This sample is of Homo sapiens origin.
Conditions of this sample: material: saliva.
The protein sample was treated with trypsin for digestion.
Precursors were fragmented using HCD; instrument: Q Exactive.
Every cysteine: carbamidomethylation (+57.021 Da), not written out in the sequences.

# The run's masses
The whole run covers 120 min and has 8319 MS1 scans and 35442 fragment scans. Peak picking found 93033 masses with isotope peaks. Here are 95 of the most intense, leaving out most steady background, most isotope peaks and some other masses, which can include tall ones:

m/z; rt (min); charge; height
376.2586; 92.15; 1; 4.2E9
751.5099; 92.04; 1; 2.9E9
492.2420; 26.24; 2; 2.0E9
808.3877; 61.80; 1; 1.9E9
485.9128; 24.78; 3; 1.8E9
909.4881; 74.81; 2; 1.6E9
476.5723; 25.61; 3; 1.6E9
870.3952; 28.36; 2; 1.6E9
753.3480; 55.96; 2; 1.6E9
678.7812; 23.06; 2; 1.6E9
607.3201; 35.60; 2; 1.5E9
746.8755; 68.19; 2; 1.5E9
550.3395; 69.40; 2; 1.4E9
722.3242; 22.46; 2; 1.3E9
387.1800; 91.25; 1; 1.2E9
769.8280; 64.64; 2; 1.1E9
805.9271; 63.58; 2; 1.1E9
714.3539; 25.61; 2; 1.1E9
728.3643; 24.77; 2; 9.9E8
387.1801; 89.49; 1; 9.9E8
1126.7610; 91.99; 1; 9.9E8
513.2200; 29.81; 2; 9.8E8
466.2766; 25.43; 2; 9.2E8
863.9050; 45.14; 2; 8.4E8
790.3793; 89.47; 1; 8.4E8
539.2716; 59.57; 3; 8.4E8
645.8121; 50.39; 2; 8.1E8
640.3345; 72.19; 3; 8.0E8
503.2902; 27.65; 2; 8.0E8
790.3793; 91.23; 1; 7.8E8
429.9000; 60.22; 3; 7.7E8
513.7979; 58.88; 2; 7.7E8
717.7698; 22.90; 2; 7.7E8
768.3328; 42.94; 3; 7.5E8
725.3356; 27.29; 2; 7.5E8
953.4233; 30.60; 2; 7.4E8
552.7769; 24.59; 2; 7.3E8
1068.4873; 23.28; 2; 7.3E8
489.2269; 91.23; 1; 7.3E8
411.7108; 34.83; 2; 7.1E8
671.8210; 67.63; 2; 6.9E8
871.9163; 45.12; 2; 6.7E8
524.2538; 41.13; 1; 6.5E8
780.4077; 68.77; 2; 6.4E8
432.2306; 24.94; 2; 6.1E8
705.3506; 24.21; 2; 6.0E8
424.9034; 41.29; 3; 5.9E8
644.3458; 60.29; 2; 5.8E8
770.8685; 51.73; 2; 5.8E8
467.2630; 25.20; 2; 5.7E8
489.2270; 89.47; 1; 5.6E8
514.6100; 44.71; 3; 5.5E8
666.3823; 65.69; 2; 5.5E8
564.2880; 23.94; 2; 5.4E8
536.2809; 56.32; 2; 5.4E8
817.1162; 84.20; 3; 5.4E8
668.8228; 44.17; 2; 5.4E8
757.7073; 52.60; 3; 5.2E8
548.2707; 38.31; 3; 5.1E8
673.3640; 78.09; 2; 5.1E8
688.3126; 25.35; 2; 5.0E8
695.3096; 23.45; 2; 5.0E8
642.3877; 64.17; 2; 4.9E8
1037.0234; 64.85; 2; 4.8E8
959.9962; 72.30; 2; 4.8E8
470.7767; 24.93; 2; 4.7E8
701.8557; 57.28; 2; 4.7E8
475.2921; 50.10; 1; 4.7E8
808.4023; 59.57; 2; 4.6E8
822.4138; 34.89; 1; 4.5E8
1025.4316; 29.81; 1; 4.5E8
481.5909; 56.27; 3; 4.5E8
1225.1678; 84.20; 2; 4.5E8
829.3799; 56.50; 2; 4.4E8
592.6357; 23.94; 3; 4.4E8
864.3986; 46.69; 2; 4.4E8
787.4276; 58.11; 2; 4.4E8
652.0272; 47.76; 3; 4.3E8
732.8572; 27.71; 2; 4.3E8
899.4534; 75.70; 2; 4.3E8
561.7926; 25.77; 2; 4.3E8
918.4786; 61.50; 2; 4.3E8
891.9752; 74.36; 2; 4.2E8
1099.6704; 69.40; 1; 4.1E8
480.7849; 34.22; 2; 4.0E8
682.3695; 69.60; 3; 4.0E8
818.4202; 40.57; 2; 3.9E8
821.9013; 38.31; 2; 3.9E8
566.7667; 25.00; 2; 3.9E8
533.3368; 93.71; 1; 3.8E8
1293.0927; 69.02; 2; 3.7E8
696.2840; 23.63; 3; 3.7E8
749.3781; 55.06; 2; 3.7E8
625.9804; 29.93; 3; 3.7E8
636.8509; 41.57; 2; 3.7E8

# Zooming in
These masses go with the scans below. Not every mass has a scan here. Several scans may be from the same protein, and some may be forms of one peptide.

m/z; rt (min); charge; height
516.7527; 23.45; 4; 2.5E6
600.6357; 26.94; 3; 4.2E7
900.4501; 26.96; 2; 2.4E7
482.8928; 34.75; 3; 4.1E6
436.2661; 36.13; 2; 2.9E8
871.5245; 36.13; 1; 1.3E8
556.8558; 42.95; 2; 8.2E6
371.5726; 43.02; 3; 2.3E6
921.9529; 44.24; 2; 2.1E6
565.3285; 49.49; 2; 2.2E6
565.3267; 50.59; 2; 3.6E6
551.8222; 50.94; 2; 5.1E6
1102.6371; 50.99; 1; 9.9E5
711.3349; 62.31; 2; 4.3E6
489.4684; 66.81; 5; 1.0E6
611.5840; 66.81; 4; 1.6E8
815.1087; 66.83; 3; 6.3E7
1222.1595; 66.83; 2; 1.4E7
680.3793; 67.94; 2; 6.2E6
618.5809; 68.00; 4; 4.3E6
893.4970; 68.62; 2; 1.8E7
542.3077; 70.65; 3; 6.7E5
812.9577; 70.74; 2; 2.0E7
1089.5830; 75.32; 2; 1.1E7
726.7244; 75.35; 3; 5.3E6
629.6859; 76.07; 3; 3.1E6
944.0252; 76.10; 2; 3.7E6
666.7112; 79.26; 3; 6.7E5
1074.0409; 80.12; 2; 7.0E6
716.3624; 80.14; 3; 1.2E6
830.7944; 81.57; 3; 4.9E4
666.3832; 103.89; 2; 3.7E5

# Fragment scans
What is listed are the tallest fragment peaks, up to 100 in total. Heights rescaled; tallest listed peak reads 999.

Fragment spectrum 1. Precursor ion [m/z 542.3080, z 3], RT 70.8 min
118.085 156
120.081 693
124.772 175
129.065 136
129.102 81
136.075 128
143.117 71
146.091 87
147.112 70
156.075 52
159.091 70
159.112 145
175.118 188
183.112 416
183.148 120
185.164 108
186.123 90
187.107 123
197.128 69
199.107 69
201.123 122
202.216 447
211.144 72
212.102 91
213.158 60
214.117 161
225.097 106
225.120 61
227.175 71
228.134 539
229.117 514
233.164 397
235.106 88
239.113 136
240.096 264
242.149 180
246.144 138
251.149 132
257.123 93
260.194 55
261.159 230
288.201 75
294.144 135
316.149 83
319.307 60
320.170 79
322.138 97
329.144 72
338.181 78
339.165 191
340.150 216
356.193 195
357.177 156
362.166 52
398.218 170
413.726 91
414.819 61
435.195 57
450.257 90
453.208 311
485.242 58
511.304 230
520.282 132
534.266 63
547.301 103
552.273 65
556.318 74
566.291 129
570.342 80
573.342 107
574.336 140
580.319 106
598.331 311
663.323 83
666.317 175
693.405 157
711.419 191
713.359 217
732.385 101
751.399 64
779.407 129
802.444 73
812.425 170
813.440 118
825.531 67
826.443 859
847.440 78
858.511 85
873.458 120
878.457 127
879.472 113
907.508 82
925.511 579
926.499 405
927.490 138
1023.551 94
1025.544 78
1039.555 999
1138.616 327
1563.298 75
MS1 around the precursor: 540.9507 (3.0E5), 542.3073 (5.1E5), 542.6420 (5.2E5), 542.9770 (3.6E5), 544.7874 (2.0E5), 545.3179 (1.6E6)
Sequence: IFIHSLDVNVIQQV [99%]
Protein: BPI fold-containing family A member 2 (BPIFA2, Q96DR5)
Annotated peaks:
118.085: y1
246.144: y2
261.159: b2
511.304: b4
598.331: b5
711.419: b6
826.443: b7
413.726: b7++
925.511: b8
1039.555: b9
520.282: b9++
1138.616: b10
228.134: y2-H2O
229.117: y2-NH3
356.193: y3-H2O
357.177: y3-NH3
580.319: b5-H2O
693.405: b6-H2O
907.508: b8-H2O
233.164: a2
570.342: a5
316.149: internal-SLD
320.170: internal-IHS-H2O
329.144: internal-DVN
338.181: internal-IHS
398.218: internal-FIH
453.208: internal-HSLD
120.081: imm. F

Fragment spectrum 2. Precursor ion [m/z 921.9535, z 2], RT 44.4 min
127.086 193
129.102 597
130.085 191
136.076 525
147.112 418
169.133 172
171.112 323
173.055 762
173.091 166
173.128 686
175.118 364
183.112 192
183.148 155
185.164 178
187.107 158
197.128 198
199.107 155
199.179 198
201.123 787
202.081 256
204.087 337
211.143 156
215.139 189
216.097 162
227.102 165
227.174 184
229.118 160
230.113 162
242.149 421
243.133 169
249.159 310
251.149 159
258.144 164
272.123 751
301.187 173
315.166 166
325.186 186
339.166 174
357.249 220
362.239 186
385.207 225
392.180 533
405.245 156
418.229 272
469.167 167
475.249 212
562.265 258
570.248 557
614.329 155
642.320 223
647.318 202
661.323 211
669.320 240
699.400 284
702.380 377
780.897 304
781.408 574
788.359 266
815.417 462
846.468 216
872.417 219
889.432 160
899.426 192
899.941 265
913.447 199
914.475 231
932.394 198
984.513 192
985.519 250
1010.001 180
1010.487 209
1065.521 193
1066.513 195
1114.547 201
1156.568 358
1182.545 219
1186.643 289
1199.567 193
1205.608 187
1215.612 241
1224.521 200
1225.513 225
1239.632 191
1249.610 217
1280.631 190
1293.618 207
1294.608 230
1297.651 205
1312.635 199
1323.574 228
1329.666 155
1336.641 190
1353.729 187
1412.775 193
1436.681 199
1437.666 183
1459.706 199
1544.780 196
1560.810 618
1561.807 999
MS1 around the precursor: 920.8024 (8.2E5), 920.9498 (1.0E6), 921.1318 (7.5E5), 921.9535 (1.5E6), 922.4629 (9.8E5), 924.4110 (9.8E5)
Sequence: (+43.01)-EVIENTEAVHQQFQK [90%]
Protein: Serpin B13 (SERPINB13, Q9UIV8)
Annotated peaks:
147.112: y1
815.417: y6
914.475: y7
985.519: y8
1114.547: y9
1215.612: y10
1329.666: y11
173.055: b1
272.123: b2
385.207: b3
1293.618: b11
647.318: b11++
129.102: y1-H2O
130.085: y1-NH3
258.144: y2-NH3
661.323: y5-NH3
1312.635: y11-NH3
1010.487: b9-H2O
913.447: precursor-NH3++

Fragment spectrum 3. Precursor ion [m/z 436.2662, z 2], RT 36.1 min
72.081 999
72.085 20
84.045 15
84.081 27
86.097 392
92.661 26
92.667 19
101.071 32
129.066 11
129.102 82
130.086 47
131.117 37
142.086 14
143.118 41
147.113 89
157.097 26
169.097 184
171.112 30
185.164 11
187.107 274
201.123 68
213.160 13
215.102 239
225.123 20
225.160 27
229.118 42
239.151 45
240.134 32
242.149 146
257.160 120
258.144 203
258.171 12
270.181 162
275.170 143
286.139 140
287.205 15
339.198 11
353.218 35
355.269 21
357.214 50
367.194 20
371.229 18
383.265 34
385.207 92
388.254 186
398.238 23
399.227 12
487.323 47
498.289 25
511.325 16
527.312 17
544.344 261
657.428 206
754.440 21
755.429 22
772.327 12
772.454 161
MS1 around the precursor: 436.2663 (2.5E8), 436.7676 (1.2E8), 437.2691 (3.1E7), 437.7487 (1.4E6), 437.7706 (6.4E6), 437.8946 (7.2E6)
Sequence: VDLGVLQK [99%]
Protein: BPI fold-containing family A member 2 (BPIFA2, Q96DR5)
Annotated peaks:
147.113: y1
275.170: y2
388.254: y3
487.323: y4
544.344: y5
657.428: y6
772.454: y7
215.102: b2
385.207: b4
129.102: y1-H2O
130.086: y1-NH3
257.160: y2-H2O
258.144: y2-NH3
371.229: y3-NH3
527.312: y5-NH3
754.440: y7-H2O
755.429: y7-NH3
367.194: b4-H2O
187.107: a2
357.214: a4
143.118: internal-LG-CO
157.097: internal-GV
171.112: internal-LG
185.164: internal-VL-CO
201.123: internal-DL-CO
213.160: internal-VL
229.118: internal-DL
242.149: internal-LQ
270.181: internal-LGV
286.139: internal-DLG
383.265: internal-LGVL
398.238: internal-GVLQ
72.081: imm. V
84.045: imm. Q-NH3
84.081: imm. K-NH3
86.097: imm. L/I
101.071: imm. Q

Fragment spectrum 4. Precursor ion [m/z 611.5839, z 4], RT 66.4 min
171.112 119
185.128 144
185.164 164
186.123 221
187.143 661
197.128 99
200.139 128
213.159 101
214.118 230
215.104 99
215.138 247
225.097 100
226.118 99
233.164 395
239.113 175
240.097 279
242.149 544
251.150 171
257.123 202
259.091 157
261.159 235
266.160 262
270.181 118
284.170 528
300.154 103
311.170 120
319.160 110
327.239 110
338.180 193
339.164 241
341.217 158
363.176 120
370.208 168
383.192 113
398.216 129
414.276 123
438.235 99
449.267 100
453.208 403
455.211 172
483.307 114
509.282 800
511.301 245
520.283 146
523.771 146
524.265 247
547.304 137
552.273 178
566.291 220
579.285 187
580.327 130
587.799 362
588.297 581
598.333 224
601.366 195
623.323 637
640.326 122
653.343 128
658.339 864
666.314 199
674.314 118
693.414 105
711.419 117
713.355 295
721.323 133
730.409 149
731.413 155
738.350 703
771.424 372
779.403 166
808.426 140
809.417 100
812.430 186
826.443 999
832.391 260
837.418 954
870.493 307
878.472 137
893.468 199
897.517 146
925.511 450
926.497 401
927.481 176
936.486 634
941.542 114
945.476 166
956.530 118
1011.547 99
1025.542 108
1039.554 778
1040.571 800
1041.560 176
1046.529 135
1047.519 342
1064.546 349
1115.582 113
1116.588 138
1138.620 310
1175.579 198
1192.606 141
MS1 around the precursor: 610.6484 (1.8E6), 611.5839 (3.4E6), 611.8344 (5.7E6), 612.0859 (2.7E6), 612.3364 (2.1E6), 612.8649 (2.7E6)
Against scan 1, the neutral mass is about 818.40 Da heavier. Shared peaks include that scan's b4, b5, b6, b7, b8, b9, b9++ and b10. Shifted by that mass: scan 1's y1 to 936.486 (y8 here), y2 to 1064.546 (y9 here).
Sequence: IFIHSLDVNVIQQVVDNPQHK [99%]
Protein: BPI fold-containing family A member 2 (BPIFA2, Q96DR5)
Annotated peaks:
284.170: y2
509.282: y4
623.323: y5
738.350: y6
837.418: y7
936.486: y8
1064.546: y9
1192.606: y10
653.343: y11++
261.159: b2
511.301: b4
598.333: b5
711.419: b6
826.443: b7
925.511: b8
1039.554: b9
520.283: b9++
1138.620: b10
266.160: y2-H2O
721.323: y6-NH3
1046.529: y9-H2O
1047.519: y9-NH3
523.771: y9-H2O++
524.265: y9-NH3++
1175.579: y10-NH3
587.799: y10-H2O++
588.297: y10-NH3++
580.327: b5-H2O
808.426: b7-H2O
233.164: a2
483.307: a4
897.517: a8
185.164: internal-VI-CO
186.123: internal-VN-CO
213.159: internal-VI
214.118: internal-VN
215.104: internal-DV
225.097: internal-HS
226.118: internal-PQ
242.149: internal-IQ
251.150: internal-IH
257.123: internal-QQ
338.180: internal-IHS
341.217: internal-VIQ
363.176: internal-PQH
370.208: internal-IQQ
398.216: internal-FIH
453.208: internal-HSLD

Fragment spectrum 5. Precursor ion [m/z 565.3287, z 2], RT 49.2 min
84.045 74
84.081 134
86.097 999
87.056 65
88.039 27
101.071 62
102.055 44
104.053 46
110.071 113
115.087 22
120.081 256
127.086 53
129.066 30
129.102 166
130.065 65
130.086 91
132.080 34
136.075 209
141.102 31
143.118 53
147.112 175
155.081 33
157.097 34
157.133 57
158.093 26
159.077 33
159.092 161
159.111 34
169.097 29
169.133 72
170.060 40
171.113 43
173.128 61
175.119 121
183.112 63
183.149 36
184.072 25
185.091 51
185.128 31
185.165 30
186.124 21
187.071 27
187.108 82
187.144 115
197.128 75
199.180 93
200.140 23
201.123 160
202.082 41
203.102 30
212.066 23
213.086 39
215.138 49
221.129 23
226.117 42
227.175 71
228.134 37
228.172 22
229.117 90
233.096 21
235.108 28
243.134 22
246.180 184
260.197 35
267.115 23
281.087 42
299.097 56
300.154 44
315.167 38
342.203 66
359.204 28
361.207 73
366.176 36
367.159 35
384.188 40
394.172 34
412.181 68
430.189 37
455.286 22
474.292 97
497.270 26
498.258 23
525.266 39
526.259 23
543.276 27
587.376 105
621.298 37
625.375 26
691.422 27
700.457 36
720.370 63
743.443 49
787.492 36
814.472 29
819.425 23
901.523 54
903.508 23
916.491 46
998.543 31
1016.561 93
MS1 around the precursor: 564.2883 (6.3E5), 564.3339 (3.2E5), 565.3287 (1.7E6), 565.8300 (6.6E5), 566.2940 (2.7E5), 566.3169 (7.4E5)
Sequence: IS(+27.99)NSLILDVK [55%]; else ISNS(+27.99)LILDVK [30%]
The doubt is over which residue is modified.
Protein: BPI fold-containing family A member 2 (BPIFA2, Q96DR5)
Annotated peaks (best match):
147.112: y1
246.180: y2
361.207: y3
474.292: y4
587.376: y5
700.457: y6
787.492: y7
901.523: y8
1016.561: y9
229.117: b2
430.189: b4
543.276: b5
129.102: y1-H2O
130.086: y1-NH3
228.172: y2-H2O
998.543: y9-H2O
412.181: b4-H2O
525.266: b5-H2O
201.123: a2
315.167: a3
342.203: internal-ILD
455.286: internal-LILD
84.081: imm. K-NH3
86.097: imm. L/I
87.056: imm. N
88.039: imm. D

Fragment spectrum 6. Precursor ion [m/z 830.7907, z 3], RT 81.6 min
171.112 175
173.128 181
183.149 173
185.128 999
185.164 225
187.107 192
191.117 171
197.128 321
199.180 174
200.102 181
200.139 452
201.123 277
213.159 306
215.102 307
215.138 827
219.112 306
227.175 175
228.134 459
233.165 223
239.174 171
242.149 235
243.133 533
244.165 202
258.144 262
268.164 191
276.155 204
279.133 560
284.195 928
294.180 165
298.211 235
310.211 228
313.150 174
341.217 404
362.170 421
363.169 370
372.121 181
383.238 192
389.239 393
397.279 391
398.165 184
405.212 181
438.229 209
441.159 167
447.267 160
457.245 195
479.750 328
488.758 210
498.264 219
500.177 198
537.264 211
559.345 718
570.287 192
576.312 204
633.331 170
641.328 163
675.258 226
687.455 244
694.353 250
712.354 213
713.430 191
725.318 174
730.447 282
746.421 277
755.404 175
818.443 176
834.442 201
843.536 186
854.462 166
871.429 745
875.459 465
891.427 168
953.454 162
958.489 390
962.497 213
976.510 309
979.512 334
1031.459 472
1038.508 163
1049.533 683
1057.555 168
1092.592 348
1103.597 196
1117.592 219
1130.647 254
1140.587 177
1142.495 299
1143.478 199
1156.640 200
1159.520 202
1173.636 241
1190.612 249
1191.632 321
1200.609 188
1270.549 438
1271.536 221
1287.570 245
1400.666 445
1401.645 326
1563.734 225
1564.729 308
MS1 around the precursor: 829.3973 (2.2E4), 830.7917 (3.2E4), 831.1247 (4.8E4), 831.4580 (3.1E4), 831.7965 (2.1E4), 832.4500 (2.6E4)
Sequence: LEPVLHEGLETVDNTLK(+43.01)GILEK [40%]
Protein: BPI fold-containing family A member 2 (BPIFA2, Q96DR5), if the peptide is right
Annotated peaks:
276.155: y2
389.239: y3
559.345: y5
730.447: y6
843.536: y7
1173.636: y10
243.133: b2
818.443: b7
875.459: b8
438.229: b8++
1117.592: b10
258.144: y2-H2O
713.430: y6-NH3
1156.640: y10-NH3
1200.609: b11-H2O
215.138: a2

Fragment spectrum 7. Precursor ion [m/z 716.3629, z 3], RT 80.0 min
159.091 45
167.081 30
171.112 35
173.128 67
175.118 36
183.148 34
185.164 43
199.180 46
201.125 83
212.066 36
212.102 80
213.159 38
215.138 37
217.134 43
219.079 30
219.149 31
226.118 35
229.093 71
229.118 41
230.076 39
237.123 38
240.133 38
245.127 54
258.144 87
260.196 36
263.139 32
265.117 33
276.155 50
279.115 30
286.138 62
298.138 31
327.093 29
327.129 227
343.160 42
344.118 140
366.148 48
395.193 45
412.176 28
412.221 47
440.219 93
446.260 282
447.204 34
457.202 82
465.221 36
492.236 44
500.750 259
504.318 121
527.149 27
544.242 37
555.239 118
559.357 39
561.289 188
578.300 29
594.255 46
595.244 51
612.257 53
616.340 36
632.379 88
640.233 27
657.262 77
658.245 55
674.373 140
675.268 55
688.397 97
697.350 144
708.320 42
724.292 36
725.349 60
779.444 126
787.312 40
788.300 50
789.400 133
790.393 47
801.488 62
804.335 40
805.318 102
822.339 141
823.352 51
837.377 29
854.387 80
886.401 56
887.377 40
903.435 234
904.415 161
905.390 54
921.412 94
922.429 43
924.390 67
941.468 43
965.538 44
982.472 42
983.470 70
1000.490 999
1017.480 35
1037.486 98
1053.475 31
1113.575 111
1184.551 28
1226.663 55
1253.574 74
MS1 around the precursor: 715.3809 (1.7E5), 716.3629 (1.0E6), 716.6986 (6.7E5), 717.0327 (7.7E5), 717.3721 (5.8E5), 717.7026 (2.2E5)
Sequence: NNDLSMFVLLPNDIDGLEK [99%]
Protein: Serpin B13 (SERPINB13, Q9UIV8)
Annotated peaks:
276.155: y2
446.260: y4
561.289: y5
674.373: y6
789.400: y7
903.435: y8
1000.490: y9
500.750: y9++
1113.575: y10
1226.663: y11
229.093: b2
344.118: b3
457.202: b4
544.242: b5
675.268: b6
822.339: b7
921.412: b8
258.144: y2-H2O
886.401: y8-NH3
982.472: y9-H2O
983.470: y9-NH3
492.236: y9-NH3++
212.066: b2-NH3
327.093: b3-NH3
657.262: b6-H2O
658.245: b6-NH3
804.335: b7-H2O
805.318: b7-NH3
1017.480: b9-NH3
171.112: internal-GL
185.164: internal-VL-CO
212.102: internal-PN
213.159: internal-VL
219.079: internal-SM
229.118: internal-DL
230.076: internal-ND
279.115: internal-MF
286.138: internal-IDG
327.129: internal-PND
343.160: internal-NDL
366.148: internal-SMF
555.239: internal-PNDID
612.257: internal-PNDIDG
Likely co-fragmented peptide: TVIGDHGDELFSVFGAPFLK, 3+, precursor 717.04. Ions: b2 201.125, y2 260.196, y4 504.318, y6 632.379, y7 779.444, y9 965.538, b10 1037.486, b11 1184.551

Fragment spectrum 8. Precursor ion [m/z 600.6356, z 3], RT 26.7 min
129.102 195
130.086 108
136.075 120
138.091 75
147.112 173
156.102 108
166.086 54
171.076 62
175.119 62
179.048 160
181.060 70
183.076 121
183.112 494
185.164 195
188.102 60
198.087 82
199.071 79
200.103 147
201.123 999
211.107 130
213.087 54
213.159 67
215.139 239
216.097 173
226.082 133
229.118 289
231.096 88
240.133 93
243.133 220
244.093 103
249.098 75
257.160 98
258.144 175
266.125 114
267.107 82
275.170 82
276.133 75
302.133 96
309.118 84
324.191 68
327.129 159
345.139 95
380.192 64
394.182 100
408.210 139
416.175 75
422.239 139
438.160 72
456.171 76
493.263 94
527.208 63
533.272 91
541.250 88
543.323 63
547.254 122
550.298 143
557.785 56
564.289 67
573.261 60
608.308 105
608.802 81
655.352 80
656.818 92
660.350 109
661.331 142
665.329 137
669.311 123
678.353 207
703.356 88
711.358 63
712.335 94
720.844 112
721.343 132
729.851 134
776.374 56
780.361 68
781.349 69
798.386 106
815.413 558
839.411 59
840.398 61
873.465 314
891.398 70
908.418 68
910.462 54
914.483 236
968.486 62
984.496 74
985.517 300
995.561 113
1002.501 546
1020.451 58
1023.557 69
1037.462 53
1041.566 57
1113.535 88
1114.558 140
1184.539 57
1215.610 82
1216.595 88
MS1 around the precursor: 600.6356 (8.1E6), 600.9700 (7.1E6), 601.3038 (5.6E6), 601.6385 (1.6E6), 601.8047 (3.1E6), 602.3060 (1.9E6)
Compared with scan 2, the neutral mass is about 43.01 Da lighter. Shared peaks include that scan's y1, y6, y7, y8, y9 and y10. Moved by the same mass: scan 2's b2 to 229.118.
Sequence: EVIENTEAVHQQFQK [99%]
Protein: Serpin B13 (SERPINB13, Q9UIV8)
Annotated peaks:
147.112: y1
275.170: y2
138.091: y2++
422.239: y3
550.298: y4
678.353: y5
815.413: y6
408.210: y6++
914.483: y7
985.517: y8
493.263: y8++
1114.558: y9
557.785: y9++
1215.610: y10
608.308: y10++
665.329: y11++
729.851: y12++
229.118: b2
129.102: y1-H2O
130.086: y1-NH3
257.160: y2-H2O
258.144: y2-NH3
533.272: y4-NH3
661.331: y5-NH3
798.386: y6-NH3
968.486: y8-NH3
656.818: y11-NH3++
720.844: y12-H2O++
721.343: y12-NH3++
211.107: b2-H2O
324.191: b3-H2O
669.311: b6-NH3
201.123: a2
185.164: internal-VI-CO
188.102: internal-NT-CO
198.087: internal-NT-H2O
213.087: internal-TE-H2O
213.159: internal-VI
215.139: internal-IE-CO
216.097: internal-NT
226.082: internal-EN-H2O
231.096: internal-TE
243.133: internal-IE
244.093: internal-EN
266.125: internal-HQ
276.133: internal-QF
302.133: internal-TEA
327.129: internal-ENT-H2O
345.139: internal-ENT
394.182: internal-HQQ
416.175: internal-NTEA
541.250: internal-HQQF

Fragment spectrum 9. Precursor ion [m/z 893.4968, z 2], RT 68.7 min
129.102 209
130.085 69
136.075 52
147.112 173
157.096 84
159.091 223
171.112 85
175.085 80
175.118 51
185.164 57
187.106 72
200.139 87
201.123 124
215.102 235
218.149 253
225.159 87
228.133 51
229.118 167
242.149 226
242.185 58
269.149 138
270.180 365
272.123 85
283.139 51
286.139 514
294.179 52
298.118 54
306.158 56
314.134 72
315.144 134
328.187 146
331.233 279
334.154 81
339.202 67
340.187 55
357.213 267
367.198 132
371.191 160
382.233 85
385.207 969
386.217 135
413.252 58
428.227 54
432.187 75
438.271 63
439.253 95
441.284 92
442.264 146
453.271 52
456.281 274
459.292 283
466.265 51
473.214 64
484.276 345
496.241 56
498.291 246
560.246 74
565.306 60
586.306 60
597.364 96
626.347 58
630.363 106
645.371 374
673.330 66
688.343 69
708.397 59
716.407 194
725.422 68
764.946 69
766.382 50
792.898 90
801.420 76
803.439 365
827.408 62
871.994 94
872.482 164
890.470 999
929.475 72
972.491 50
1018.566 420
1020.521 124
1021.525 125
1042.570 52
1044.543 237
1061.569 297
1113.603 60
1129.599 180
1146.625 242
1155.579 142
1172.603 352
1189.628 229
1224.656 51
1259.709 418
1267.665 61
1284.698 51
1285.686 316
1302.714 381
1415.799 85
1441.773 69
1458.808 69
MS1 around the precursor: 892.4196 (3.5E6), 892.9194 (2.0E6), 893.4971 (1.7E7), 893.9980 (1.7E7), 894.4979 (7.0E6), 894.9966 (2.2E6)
Against scan 3, the neutral mass is about 914.46 Da heavier. The peaks in common include that scan's b2, b4 and y1. Moved by the same mass: that scan's y2 to 1189.628 (y10 here), y3 to 1302.714 (y11 here), y5 to 1458.808 (y13 here).
Sequence: VDLGVLQK(+43.01)SSAWQLAK [90%]
Protein: BPI fold-containing family A member 2 (BPIFA2, Q96DR5)
Annotated peaks:
147.112: y1
218.149: y2
331.233: y3
459.292: y4
645.371: y5
716.407: y6
803.439: y7
890.470: y8
1061.569: y9
1189.628: y10
1302.714: y11
1458.808: y13
215.102: b2
328.187: b3
385.207: b4
484.276: b5
597.364: b6
725.422: b7
129.102: y1-H2O
130.085: y1-NH3
200.139: y2-H2O
201.123: y2-NH3
441.284: y4-H2O
442.264: y4-NH3
1044.543: y9-NH3
1172.603: y10-NH3
1284.698: y11-H2O
1285.686: y11-NH3
1441.773: y13-NH3
367.198: b4-H2O
466.265: b5-H2O
708.397: b7-NH3
187.106: a2
357.213: a4
456.281: a5
157.096: internal-GV
171.112: internal-LG
229.118: internal-DL
242.149: internal-LQ
270.180: internal-LGV
286.139: internal-DLG
315.144: internal-WQ
413.252: internal-LQK(+43.01)
428.227: internal-WQL
432.187: internal-SSAW
473.214: internal-SAWQ
159.091: imm. W

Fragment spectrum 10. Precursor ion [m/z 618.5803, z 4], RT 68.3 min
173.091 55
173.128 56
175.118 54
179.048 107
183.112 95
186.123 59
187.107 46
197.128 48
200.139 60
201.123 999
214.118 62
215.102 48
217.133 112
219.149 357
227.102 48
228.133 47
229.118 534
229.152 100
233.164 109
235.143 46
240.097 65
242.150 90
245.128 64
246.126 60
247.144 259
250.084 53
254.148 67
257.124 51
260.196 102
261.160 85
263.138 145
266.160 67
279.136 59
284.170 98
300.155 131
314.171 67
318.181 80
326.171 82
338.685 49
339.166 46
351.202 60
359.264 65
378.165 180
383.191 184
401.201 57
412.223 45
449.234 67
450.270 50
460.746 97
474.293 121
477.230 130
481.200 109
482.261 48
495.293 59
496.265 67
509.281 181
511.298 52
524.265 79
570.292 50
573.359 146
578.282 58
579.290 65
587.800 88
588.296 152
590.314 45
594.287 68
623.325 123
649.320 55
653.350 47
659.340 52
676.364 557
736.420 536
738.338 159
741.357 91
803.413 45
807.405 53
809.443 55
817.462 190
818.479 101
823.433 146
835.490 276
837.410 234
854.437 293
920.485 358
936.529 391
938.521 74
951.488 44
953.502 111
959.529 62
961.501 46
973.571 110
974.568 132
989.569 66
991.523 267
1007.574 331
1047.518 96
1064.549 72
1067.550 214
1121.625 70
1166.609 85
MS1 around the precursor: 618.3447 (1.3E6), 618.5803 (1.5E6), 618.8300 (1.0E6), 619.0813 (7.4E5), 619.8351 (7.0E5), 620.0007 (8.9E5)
Against scan 4, this peptide measures about 27.99 Da heavier. The peaks in common include that scan's b2, b4, y2, y4, y5, y7, y9 and y11++. Moved by the same mass: that scan's b7 to 854.437, b8 to 953.502, b9 to 1067.550, b10 to 1166.609.
Sequence: IFIHS(+27.99)LDVNVIQQVVDNPQHK [80%]
Protein: BPI fold-containing family A member 2 (BPIFA2, Q96DR5), if the peptide is right
Annotated peaks:
284.170: y2
412.223: y3
509.281: y4
623.325: y5
837.410: y7
1064.549: y9
653.350: y11++
809.443: y14++
261.160: b2
511.298: b4
854.437: b7
953.502: b8
1067.550: b9
1166.609: b10
266.160: y2-H2O
1047.518: y9-NH3
524.265: y9-NH3++
587.800: y10-H2O++
588.296: y10-NH3++
233.164: a2

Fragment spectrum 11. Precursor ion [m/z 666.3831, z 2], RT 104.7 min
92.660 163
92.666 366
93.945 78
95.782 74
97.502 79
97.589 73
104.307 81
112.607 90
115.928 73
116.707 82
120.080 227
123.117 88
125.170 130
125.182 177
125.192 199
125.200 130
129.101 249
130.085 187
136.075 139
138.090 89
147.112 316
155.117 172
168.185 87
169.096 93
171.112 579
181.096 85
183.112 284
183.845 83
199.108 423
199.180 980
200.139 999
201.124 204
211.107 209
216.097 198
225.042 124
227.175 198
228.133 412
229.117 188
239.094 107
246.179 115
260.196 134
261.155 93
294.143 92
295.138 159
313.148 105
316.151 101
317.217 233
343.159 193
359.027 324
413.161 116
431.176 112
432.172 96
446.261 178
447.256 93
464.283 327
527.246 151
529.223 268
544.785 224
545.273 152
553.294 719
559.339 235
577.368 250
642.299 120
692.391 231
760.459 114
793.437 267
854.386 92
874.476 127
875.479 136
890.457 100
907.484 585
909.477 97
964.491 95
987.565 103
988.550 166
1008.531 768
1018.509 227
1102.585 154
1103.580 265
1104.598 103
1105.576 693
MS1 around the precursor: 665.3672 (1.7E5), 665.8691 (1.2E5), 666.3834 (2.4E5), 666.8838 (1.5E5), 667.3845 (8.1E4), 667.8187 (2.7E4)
Sequence: LLPTNTDIFGLK [99%]
Protein: BPI fold-containing family A member 2 (BPIFA2, Q96DR5)
Annotated peaks:
147.112: y1
260.196: y2
317.217: y3
464.283: y4
577.368: y5
692.391: y6
793.437: y7
907.484: y8
1008.531: y9
1105.576: y10
553.294: y10++
227.175: b2
129.101: y1-H2O
130.085: y1-NH3
447.256: y4-NH3
890.457: y8-NH3
544.785: y10-NH3++
199.180: a2
295.138: internal-PTN-H2O
313.148: internal-PTN
432.172: internal-TNTD
529.223: internal-PTNTD
120.080: imm. F

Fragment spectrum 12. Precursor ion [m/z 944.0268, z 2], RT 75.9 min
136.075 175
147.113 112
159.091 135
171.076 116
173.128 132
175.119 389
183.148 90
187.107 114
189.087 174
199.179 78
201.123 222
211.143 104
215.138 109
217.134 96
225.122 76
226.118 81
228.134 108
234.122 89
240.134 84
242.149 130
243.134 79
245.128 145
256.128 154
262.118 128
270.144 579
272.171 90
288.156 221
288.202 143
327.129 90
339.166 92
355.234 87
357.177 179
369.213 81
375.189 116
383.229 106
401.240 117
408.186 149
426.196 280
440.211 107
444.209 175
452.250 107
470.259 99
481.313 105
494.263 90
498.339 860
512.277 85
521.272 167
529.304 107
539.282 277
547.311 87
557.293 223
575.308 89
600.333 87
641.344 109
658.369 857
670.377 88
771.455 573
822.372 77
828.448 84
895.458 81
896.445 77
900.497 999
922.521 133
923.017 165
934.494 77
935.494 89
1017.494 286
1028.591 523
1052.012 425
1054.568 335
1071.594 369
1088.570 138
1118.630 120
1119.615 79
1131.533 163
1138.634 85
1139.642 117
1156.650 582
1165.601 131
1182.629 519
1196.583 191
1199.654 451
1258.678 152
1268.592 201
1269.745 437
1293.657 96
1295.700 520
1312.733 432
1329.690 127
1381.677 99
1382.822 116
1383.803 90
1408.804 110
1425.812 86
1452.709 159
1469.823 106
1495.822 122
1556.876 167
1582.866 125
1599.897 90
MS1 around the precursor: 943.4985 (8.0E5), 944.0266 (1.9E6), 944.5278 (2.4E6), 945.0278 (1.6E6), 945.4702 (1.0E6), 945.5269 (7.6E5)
Sequence: STVSSLLQK(+43.01)EICPLIR [90%]
Protein: BPI fold-containing family A member 2 (BPIFA2, Q96DR5)
Annotated peaks:
175.119: y1
288.202: y2
498.339: y4
658.369: y5
771.455: y6
900.497: y7
1071.594: y8
1199.654: y9
600.333: y9++
1312.733: y10
1425.812: y11
1599.897: y13
189.087: b2
288.156: b3
375.189: b4
575.308: b6
481.313: y4-NH3
641.344: y5-NH3
1054.568: y8-NH3
1182.629: y9-NH3
1295.700: y10-NH3
1408.804: y11-NH3
1495.822: y12-NH3
1582.866: y13-NH3
171.076: b2-H2O
270.144: b3-H2O
357.177: b4-H2O
444.209: b5-H2O
557.293: b6-H2O
670.377: b7-H2O
547.311: a6
173.128: internal-TV-CO
183.148: internal-PL-CO
187.107: internal-VS
201.123: internal-TV
211.143: internal-PL
215.138: internal-EI-CO
225.122: internal-EI-H2O
242.149: internal-LQ
243.134: internal-EI
355.234: internal-LLQ
401.240: internal-SSLL

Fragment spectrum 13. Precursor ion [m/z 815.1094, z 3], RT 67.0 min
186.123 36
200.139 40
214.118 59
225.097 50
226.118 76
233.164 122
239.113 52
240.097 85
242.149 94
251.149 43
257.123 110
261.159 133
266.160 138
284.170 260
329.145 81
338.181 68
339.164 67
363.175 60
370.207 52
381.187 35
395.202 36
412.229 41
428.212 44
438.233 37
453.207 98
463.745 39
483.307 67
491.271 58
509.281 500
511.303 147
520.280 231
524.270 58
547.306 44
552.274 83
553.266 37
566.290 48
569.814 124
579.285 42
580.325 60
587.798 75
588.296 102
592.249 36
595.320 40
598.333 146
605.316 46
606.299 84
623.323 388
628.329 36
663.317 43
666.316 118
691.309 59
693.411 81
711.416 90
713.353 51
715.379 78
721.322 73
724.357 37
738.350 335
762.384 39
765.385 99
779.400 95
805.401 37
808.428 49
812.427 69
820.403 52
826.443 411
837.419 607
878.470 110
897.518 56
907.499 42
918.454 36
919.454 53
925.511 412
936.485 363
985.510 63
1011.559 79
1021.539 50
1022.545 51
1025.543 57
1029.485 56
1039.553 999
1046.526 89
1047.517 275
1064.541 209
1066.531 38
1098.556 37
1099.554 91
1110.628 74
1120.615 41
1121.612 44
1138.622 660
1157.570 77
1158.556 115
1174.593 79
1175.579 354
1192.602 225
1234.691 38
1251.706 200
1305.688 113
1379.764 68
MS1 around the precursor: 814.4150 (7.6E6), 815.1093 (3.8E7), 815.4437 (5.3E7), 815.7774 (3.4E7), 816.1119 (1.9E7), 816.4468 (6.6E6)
The same neutral mass as scan 4, at another charge. Recurring here: scan 4's y2, y4, y5, y6, y7, y8, y9 and y10.
Sequence: IFIHSLDVNVIQQVVDNPQHK [99%]
Protein: BPI fold-containing family A member 2 (BPIFA2, Q96DR5)
Annotated peaks:
284.170: y2
412.229: y3
509.281: y4
623.323: y5
738.350: y6
837.419: y7
936.485: y8
1064.541: y9
1192.602: y10
1305.688: y11
261.159: b2
511.303: b4
598.333: b5
711.416: b6
826.443: b7
925.511: b8
1039.553: b9
520.280: b9++
1138.622: b10
569.814: b10++
1251.706: b11
1379.764: b12
266.160: y2-H2O
395.202: y3-NH3
491.271: y4-H2O
606.299: y5-NH3
721.322: y6-NH3
919.454: y8-NH3
1046.526: y9-H2O
1047.517: y9-NH3
1174.593: y10-H2O
1175.579: y10-NH3
587.798: y10-H2O++
588.296: y10-NH3++
580.325: b5-H2O
693.411: b6-H2O
808.428: b7-H2O
907.499: b8-H2O
1021.539: b9-H2O
1120.615: b10-H2O
233.164: a2
483.307: a4
897.518: a8
1011.559: a9
1110.628: a10
186.123: internal-VN-CO
214.118: internal-VN
225.097: internal-HS
226.118: internal-PQ
242.149: internal-IQ
251.149: internal-IH
257.123: internal-QQ
329.145: internal-DVN
338.181: internal-IHS
363.175: internal-PQH
370.207: internal-IQQ
428.212: internal-DVNV
453.207: internal-HSLD
1022.545: b9-H2O 13C
1121.612: b10-H2O 13C

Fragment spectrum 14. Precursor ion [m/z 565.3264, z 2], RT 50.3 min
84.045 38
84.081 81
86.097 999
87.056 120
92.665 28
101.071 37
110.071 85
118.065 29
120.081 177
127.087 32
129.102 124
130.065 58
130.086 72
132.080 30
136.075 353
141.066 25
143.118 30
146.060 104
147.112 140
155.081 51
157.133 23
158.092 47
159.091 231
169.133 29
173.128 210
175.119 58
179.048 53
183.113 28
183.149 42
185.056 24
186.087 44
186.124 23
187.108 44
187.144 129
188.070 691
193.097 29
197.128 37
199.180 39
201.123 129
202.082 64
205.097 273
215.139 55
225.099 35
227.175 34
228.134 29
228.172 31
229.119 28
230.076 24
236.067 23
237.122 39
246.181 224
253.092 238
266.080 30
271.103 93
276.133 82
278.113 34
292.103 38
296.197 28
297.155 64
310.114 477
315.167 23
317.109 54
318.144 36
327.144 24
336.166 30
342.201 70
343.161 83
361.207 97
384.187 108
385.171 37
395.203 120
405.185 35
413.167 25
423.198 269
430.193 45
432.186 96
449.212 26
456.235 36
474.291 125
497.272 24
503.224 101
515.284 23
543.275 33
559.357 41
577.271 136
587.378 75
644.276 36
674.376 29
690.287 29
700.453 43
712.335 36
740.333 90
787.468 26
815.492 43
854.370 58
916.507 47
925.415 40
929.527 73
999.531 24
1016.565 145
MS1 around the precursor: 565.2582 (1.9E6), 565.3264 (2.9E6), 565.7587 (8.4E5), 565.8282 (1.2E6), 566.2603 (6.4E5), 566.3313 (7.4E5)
Sequence: ISNS(+27.99)LILDVK [90%]
Protein: BPI fold-containing family A member 2 (BPIFA2, Q96DR5)
Annotated peaks:
147.112: y1
246.181: y2
361.207: y3
474.291: y4
587.378: y5
700.453: y6
815.492: y7
929.527: y8
1016.565: y9
201.123: b2
315.167: b3
430.193: b4
543.275: b5
129.102: y1-H2O
130.086: y1-NH3
228.172: y2-H2O
999.531: y9-NH3
183.113: b2-H2O
297.155: b3-H2O
413.167: b4-NH3
173.128: a2
515.284: a5
317.109: internal-SNS(+27.99)
342.201: internal-S(+27.99)LI
343.161: internal-NS(+27.99)L
84.081: imm. K-NH3
86.097: imm. L/I
87.056: imm. N

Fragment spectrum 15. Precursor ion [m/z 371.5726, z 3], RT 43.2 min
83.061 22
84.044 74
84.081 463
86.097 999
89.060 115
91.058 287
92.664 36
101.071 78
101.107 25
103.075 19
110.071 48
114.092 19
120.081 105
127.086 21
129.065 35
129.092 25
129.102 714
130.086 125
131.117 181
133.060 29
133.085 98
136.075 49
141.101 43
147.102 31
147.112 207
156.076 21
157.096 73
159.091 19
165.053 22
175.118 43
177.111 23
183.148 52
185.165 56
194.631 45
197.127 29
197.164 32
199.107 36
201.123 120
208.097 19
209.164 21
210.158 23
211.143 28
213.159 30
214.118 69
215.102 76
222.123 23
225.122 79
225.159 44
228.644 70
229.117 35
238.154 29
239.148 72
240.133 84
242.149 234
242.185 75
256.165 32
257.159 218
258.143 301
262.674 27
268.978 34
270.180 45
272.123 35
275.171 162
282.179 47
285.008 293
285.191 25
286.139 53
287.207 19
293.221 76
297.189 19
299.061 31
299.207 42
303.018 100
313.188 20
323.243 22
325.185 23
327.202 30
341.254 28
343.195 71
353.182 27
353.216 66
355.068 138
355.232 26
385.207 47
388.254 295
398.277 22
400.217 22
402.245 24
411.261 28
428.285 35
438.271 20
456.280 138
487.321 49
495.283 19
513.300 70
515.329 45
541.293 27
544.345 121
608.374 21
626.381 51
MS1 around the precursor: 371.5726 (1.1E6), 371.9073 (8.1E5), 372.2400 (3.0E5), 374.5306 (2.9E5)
Compared with scan 3, the neutral mass is about 241.18 Da heavier. Shared peaks include scan 3's y1, y2, y3, y4 and y5. Shifted by that mass: that scan's b2 to 456.280 (b4 here), b4 to 626.381 (b6 here).
Sequence: LKVDLGVLQK [99%]
Protein: BPI fold-containing family A member 2 (BPIFA2, Q96DR5)
Annotated peaks:
147.112: y1
275.171: y2
388.254: y3
194.631: y3++
487.321: y4
544.345: y5
242.185: b2
341.254: b3
456.280: b4
228.644: b4++
626.381: b6
129.102: y1-H2O
130.086: y1-NH3
257.159: y2-H2O
258.143: y2-NH3
225.159: b2-NH3
323.243: b3-H2O
438.271: b4-H2O
608.374: b6-H2O
411.261: b8-NH3++
428.285: a4
270.180: internal-LGV
286.139: internal-DLG
343.195: internal-KVD
385.207: internal-VDLG
84.044: imm. Q-NH3
84.081: imm. K-NH3
86.097: imm. L/I
101.071: imm. Q
101.107: imm. K

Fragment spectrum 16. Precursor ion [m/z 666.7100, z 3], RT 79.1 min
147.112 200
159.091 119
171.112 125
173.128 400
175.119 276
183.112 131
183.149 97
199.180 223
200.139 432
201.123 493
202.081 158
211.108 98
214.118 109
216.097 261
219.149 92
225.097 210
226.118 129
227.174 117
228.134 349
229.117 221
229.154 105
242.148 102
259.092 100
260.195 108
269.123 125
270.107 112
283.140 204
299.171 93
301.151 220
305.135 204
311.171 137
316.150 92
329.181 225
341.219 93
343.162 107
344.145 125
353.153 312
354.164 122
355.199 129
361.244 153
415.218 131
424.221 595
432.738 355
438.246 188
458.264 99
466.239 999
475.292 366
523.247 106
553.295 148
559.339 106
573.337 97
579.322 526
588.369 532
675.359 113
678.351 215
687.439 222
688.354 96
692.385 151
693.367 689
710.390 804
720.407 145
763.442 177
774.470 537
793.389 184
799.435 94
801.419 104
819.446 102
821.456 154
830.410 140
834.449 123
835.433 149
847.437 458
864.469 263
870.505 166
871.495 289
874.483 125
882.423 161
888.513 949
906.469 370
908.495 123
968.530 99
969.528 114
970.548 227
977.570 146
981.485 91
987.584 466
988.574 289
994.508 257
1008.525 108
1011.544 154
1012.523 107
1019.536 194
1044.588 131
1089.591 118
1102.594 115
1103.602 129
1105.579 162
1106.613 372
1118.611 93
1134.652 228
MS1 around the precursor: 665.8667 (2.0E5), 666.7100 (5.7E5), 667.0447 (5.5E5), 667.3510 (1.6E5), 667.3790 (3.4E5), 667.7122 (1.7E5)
Sequence: HSQIINK(+43.01)FVNSVINTLK [90%]
Protein: BPI fold-containing family A member 2 (BPIFA2, Q96DR5)
Annotated peaks:
147.112: y1
260.195: y2
361.244: y3
475.292: y4
588.369: y5
687.439: y6
774.470: y7
888.513: y8
987.584: y9
1134.652: y10
710.390: y12++
225.097: b2
353.153: b3
466.239: b4
579.322: b5
693.367: b6
864.469: b7
432.738: b7++
1011.544: b8
819.446: b14++
458.264: y4-NH3
870.505: y8-H2O
871.495: y8-NH3
970.548: y9-NH3
675.359: b6-H2O
847.437: b7-NH3
424.221: b7-NH3++
994.508: b8-NH3
438.246: a4
199.180: internal-II-CO
200.139: internal-IN-CO
202.081: internal-NS
214.118: internal-VN
216.097: internal-SQ
227.174: internal-II
228.134: internal-IN
242.148: internal-QI
283.140: internal-VNS-H2O
301.151: internal-VNS
311.171: internal-SQI-H2O
329.181: internal-SQI
341.219: internal-IIN

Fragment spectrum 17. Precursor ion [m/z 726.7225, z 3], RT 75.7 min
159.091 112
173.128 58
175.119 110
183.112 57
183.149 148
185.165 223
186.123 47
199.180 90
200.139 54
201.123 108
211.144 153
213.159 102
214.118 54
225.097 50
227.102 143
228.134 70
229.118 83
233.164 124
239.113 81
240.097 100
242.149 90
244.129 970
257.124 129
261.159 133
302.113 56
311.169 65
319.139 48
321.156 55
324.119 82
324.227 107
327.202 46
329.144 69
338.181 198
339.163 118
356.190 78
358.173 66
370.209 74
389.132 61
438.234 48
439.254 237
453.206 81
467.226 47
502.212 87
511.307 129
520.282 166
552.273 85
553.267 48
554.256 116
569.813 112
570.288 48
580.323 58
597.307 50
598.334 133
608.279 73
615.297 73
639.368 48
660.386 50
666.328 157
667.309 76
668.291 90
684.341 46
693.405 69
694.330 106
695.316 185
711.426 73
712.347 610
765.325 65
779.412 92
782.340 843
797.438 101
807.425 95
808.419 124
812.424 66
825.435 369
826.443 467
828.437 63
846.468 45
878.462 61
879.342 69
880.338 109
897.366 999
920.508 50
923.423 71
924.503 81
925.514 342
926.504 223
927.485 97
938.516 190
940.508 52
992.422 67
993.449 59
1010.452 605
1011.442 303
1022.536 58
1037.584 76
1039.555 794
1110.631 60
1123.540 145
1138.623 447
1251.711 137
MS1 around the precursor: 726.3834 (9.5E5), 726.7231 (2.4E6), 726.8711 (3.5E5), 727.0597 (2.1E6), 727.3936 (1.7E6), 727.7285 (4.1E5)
Against scan 13, the neutral mass is about 265.16 Da lighter. Shared peaks include scan 13's b5, b7, b8, b9, b9++, b10, b10++ and b11.
Sequence: IFIHSLDVNVIQQVVDNPQ [99%]
Protein: BPI fold-containing family A member 2 (BPIFA2, Q96DR5)
Annotated peaks:
244.129: y2
358.173: y3
261.159: b2
511.307: b4
598.334: b5
826.443: b7
925.514: b8
1039.555: b9
520.282: b9++
1138.623: b10
569.813: b10++
1251.711: b11
227.102: y2-NH3
554.256: y5-H2O
580.323: b5-H2O
693.405: b6-H2O
1022.536: b9-NH3
233.164: a2
1110.631: a10
327.202: internal-NVI
329.144: internal-DVN
338.181: internal-IHS
356.190: internal-QQV
370.209: internal-IQQ
453.206: internal-HSLD

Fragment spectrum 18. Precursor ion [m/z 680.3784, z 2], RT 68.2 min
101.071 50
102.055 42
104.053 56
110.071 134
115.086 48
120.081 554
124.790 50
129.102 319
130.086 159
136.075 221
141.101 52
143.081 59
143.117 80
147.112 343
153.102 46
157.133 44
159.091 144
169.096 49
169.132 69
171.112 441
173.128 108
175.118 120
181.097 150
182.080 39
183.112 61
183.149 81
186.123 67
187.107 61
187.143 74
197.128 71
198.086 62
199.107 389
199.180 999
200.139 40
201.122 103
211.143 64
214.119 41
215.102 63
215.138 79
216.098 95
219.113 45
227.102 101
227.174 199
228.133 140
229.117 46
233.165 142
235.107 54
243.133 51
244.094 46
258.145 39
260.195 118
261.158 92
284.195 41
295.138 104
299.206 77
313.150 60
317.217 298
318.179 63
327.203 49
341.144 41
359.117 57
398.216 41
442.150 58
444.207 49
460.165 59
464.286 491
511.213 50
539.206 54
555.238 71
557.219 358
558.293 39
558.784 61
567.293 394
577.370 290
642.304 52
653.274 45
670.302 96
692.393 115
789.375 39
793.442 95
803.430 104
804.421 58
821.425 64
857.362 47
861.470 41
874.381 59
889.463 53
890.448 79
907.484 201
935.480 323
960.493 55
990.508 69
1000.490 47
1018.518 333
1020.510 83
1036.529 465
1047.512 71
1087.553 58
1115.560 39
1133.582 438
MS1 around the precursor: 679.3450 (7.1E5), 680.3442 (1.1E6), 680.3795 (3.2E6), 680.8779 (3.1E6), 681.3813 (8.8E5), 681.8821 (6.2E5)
Compared with scan 11, this peptide measures about 27.99 Da heavier. Shared peaks include scan 11's y1, y2, y3, y4, y5, y6, y7 and y8. Moved by the same mass, divided by the ion's charge: that scan's y9 to 1036.529, y10 to 1133.582, y10++ to 567.293.
Sequence: LLPT(+27.99)NTDIFGLK [75%]; else LLPTNT(+27.99)DIFGLK [15%]
The doubt is over which residue is modified.
Protein: BPI fold-containing family A member 2 (BPIFA2, Q96DR5)
Annotated peaks (best match):
147.112: y1
260.195: y2
317.217: y3
464.286: y4
577.370: y5
692.393: y6
793.442: y7
907.484: y8
1036.529: y9
1133.582: y10
567.293: y10++
227.174: b2
129.102: y1-H2O
130.086: y1-NH3
299.206: y3-H2O
890.448: y8-NH3
1018.518: y9-H2O
1115.560: y10-H2O
558.293: y10-H2O++
558.784: y10-NH3++
199.180: a2
143.117: internal-GL-CO
171.112: internal-GL
183.149: internal-LP-CO
198.086: internal-NT-H2O
199.107: internal-PT(+27.99)-CO
201.122: internal-DI-CO
211.143: internal-LP
216.098: internal-NT
227.102: internal-PT(+27.99)
229.117: internal-DI
233.165: internal-IF-CO
244.094: internal-T(+27.99)N
261.158: internal-IF
318.179: internal-IFG
341.144: internal-PT(+27.99)N
444.207: internal-NTDI
460.165: internal-T(+27.99)NTD
557.219: internal-PT(+27.99)NTD
670.302: internal-PT(+27.99)NTDI
120.081: imm. F

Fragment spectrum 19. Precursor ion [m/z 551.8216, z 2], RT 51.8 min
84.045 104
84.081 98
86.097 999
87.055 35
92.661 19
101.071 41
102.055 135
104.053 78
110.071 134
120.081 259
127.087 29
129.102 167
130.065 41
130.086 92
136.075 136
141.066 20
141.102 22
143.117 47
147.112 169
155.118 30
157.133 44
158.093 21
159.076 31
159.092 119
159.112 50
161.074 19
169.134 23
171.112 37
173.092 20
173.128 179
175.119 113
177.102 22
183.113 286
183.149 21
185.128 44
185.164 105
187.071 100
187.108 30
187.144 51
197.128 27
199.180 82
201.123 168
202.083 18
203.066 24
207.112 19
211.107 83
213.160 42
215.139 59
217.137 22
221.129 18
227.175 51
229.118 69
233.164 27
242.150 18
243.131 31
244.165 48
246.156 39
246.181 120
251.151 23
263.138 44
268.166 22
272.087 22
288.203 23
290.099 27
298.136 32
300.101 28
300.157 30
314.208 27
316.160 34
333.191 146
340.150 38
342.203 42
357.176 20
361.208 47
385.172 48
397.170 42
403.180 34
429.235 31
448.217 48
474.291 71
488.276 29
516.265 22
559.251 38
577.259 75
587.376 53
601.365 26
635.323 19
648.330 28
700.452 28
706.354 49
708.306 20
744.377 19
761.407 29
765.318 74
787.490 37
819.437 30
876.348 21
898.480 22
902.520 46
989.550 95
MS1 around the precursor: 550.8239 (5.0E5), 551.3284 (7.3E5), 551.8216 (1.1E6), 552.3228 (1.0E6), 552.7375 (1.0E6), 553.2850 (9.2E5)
Against scan 14, this peptide measures about 27.01 Da lighter. Recurring here: scan 14's b2, y1, y2, y3, y4, y5 and y6. Moved by the same mass: that scan's b4 to 403.180, b5 to 516.265, y8 to 902.520, y9 to 989.550.
Sequence: ISN(+0.98)SLILDVK [99%]
Protein: BPI fold-containing family A member 2 (BPIFA2, Q96DR5)
Annotated peaks:
147.112: y1
246.181: y2
361.208: y3
474.291: y4
587.376: y5
700.452: y6
787.490: y7
902.520: y8
989.550: y9
201.123: b2
403.180: b4
516.265: b5
129.102: y1-H2O
130.086: y1-NH3
183.113: b2-H2O
298.136: b3-H2O
385.172: b4-H2O
173.128: a2
272.087: internal-SN(+0.98)S-H2O
290.099: internal-SN(+0.98)S
314.208: internal-SLI
342.203: internal-ILD
429.235: internal-N(+0.98)SLI
84.081: imm. K-NH3
86.097: imm. L/I

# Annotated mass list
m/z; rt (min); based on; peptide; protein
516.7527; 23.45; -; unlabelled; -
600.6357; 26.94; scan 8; EVIENTEAVHQQFQK; SERPINB13
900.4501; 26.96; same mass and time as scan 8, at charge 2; EVIENTEAVHQQFQK; SERPINB13
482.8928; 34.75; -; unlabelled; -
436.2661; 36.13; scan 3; VDLGVLQK; BPIFA2
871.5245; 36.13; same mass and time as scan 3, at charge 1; VDLGVLQK; BPIFA2
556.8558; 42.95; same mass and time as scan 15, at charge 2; LKVDLGVLQK; BPIFA2
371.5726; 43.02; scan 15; LKVDLGVLQK; BPIFA2
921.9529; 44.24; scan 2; (+43.01)-EVIENTEAVHQQFQK; SERPINB13
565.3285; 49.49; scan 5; IS(+27.99)NSLILDVK (site uncertain); BPIFA2
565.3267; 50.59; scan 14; ISNS(+27.99)LILDVK; BPIFA2
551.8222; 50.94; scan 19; ISN(+0.98)SLILDVK; BPIFA2
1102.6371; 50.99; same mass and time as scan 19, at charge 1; ISN(+0.98)SLILDVK; BPIFA2
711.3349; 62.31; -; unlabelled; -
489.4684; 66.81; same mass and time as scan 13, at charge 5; IFIHSLDVNVIQQVVDNPQHK; BPIFA2
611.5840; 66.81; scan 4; IFIHSLDVNVIQQVVDNPQHK; BPIFA2
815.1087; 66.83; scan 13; IFIHSLDVNVIQQVVDNPQHK; BPIFA2
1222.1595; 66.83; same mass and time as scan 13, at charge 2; IFIHSLDVNVIQQVVDNPQHK; BPIFA2
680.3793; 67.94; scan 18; LLPT(+27.99)NTDIFGLK (site uncertain); BPIFA2
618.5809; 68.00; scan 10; IFIHS(+27.99)LDVNVIQQVVDNPQHK (uncertain); BPIFA2, if the peptide is right
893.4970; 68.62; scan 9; VDLGVLQK(+43.01)SSAWQLAK; BPIFA2
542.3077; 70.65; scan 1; IFIHSLDVNVIQQV; BPIFA2
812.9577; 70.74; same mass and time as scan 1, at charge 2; IFIHSLDVNVIQQV; BPIFA2
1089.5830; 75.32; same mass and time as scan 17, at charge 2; IFIHSLDVNVIQQVVDNPQ; BPIFA2
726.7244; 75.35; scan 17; IFIHSLDVNVIQQVVDNPQ; BPIFA2
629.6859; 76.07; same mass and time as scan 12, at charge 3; STVSSLLQK(+43.01)EICPLIR; BPIFA2
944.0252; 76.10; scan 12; STVSSLLQK(+43.01)EICPLIR; BPIFA2
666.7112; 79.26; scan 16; HSQIINK(+43.01)FVNSVINTLK; BPIFA2
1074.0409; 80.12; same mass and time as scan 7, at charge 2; NNDLSMFVLLPNDIDGLEK; SERPINB13
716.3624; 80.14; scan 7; NNDLSMFVLLPNDIDGLEK; SERPINB13
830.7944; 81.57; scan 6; LEPVLHEGLETVDNTLK(+43.01)GILEK (only a guess); BPIFA2, if the peptide is right
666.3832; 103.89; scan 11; LLPTNTDIFGLK; BPIFA2

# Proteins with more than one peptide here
- Scans 1, 3, 4, 5, 9, 11, 12, 13, 14, 15, 16, 17, 18 and 19: 10 peptides of BPI fold-containing family A member 2 (BPIFA2, Q96DR5). These scans cover residues 58-75, 92-113 and 189-242 of its 249 residues. Scans 6 and 10 may belong here too.
- Scans 2, 7 and 8: 2 peptides of Serpin B13 (SERPINB13, Q9UIV8). These scans cover residues 74-88 and 239-257 of its 391 residues.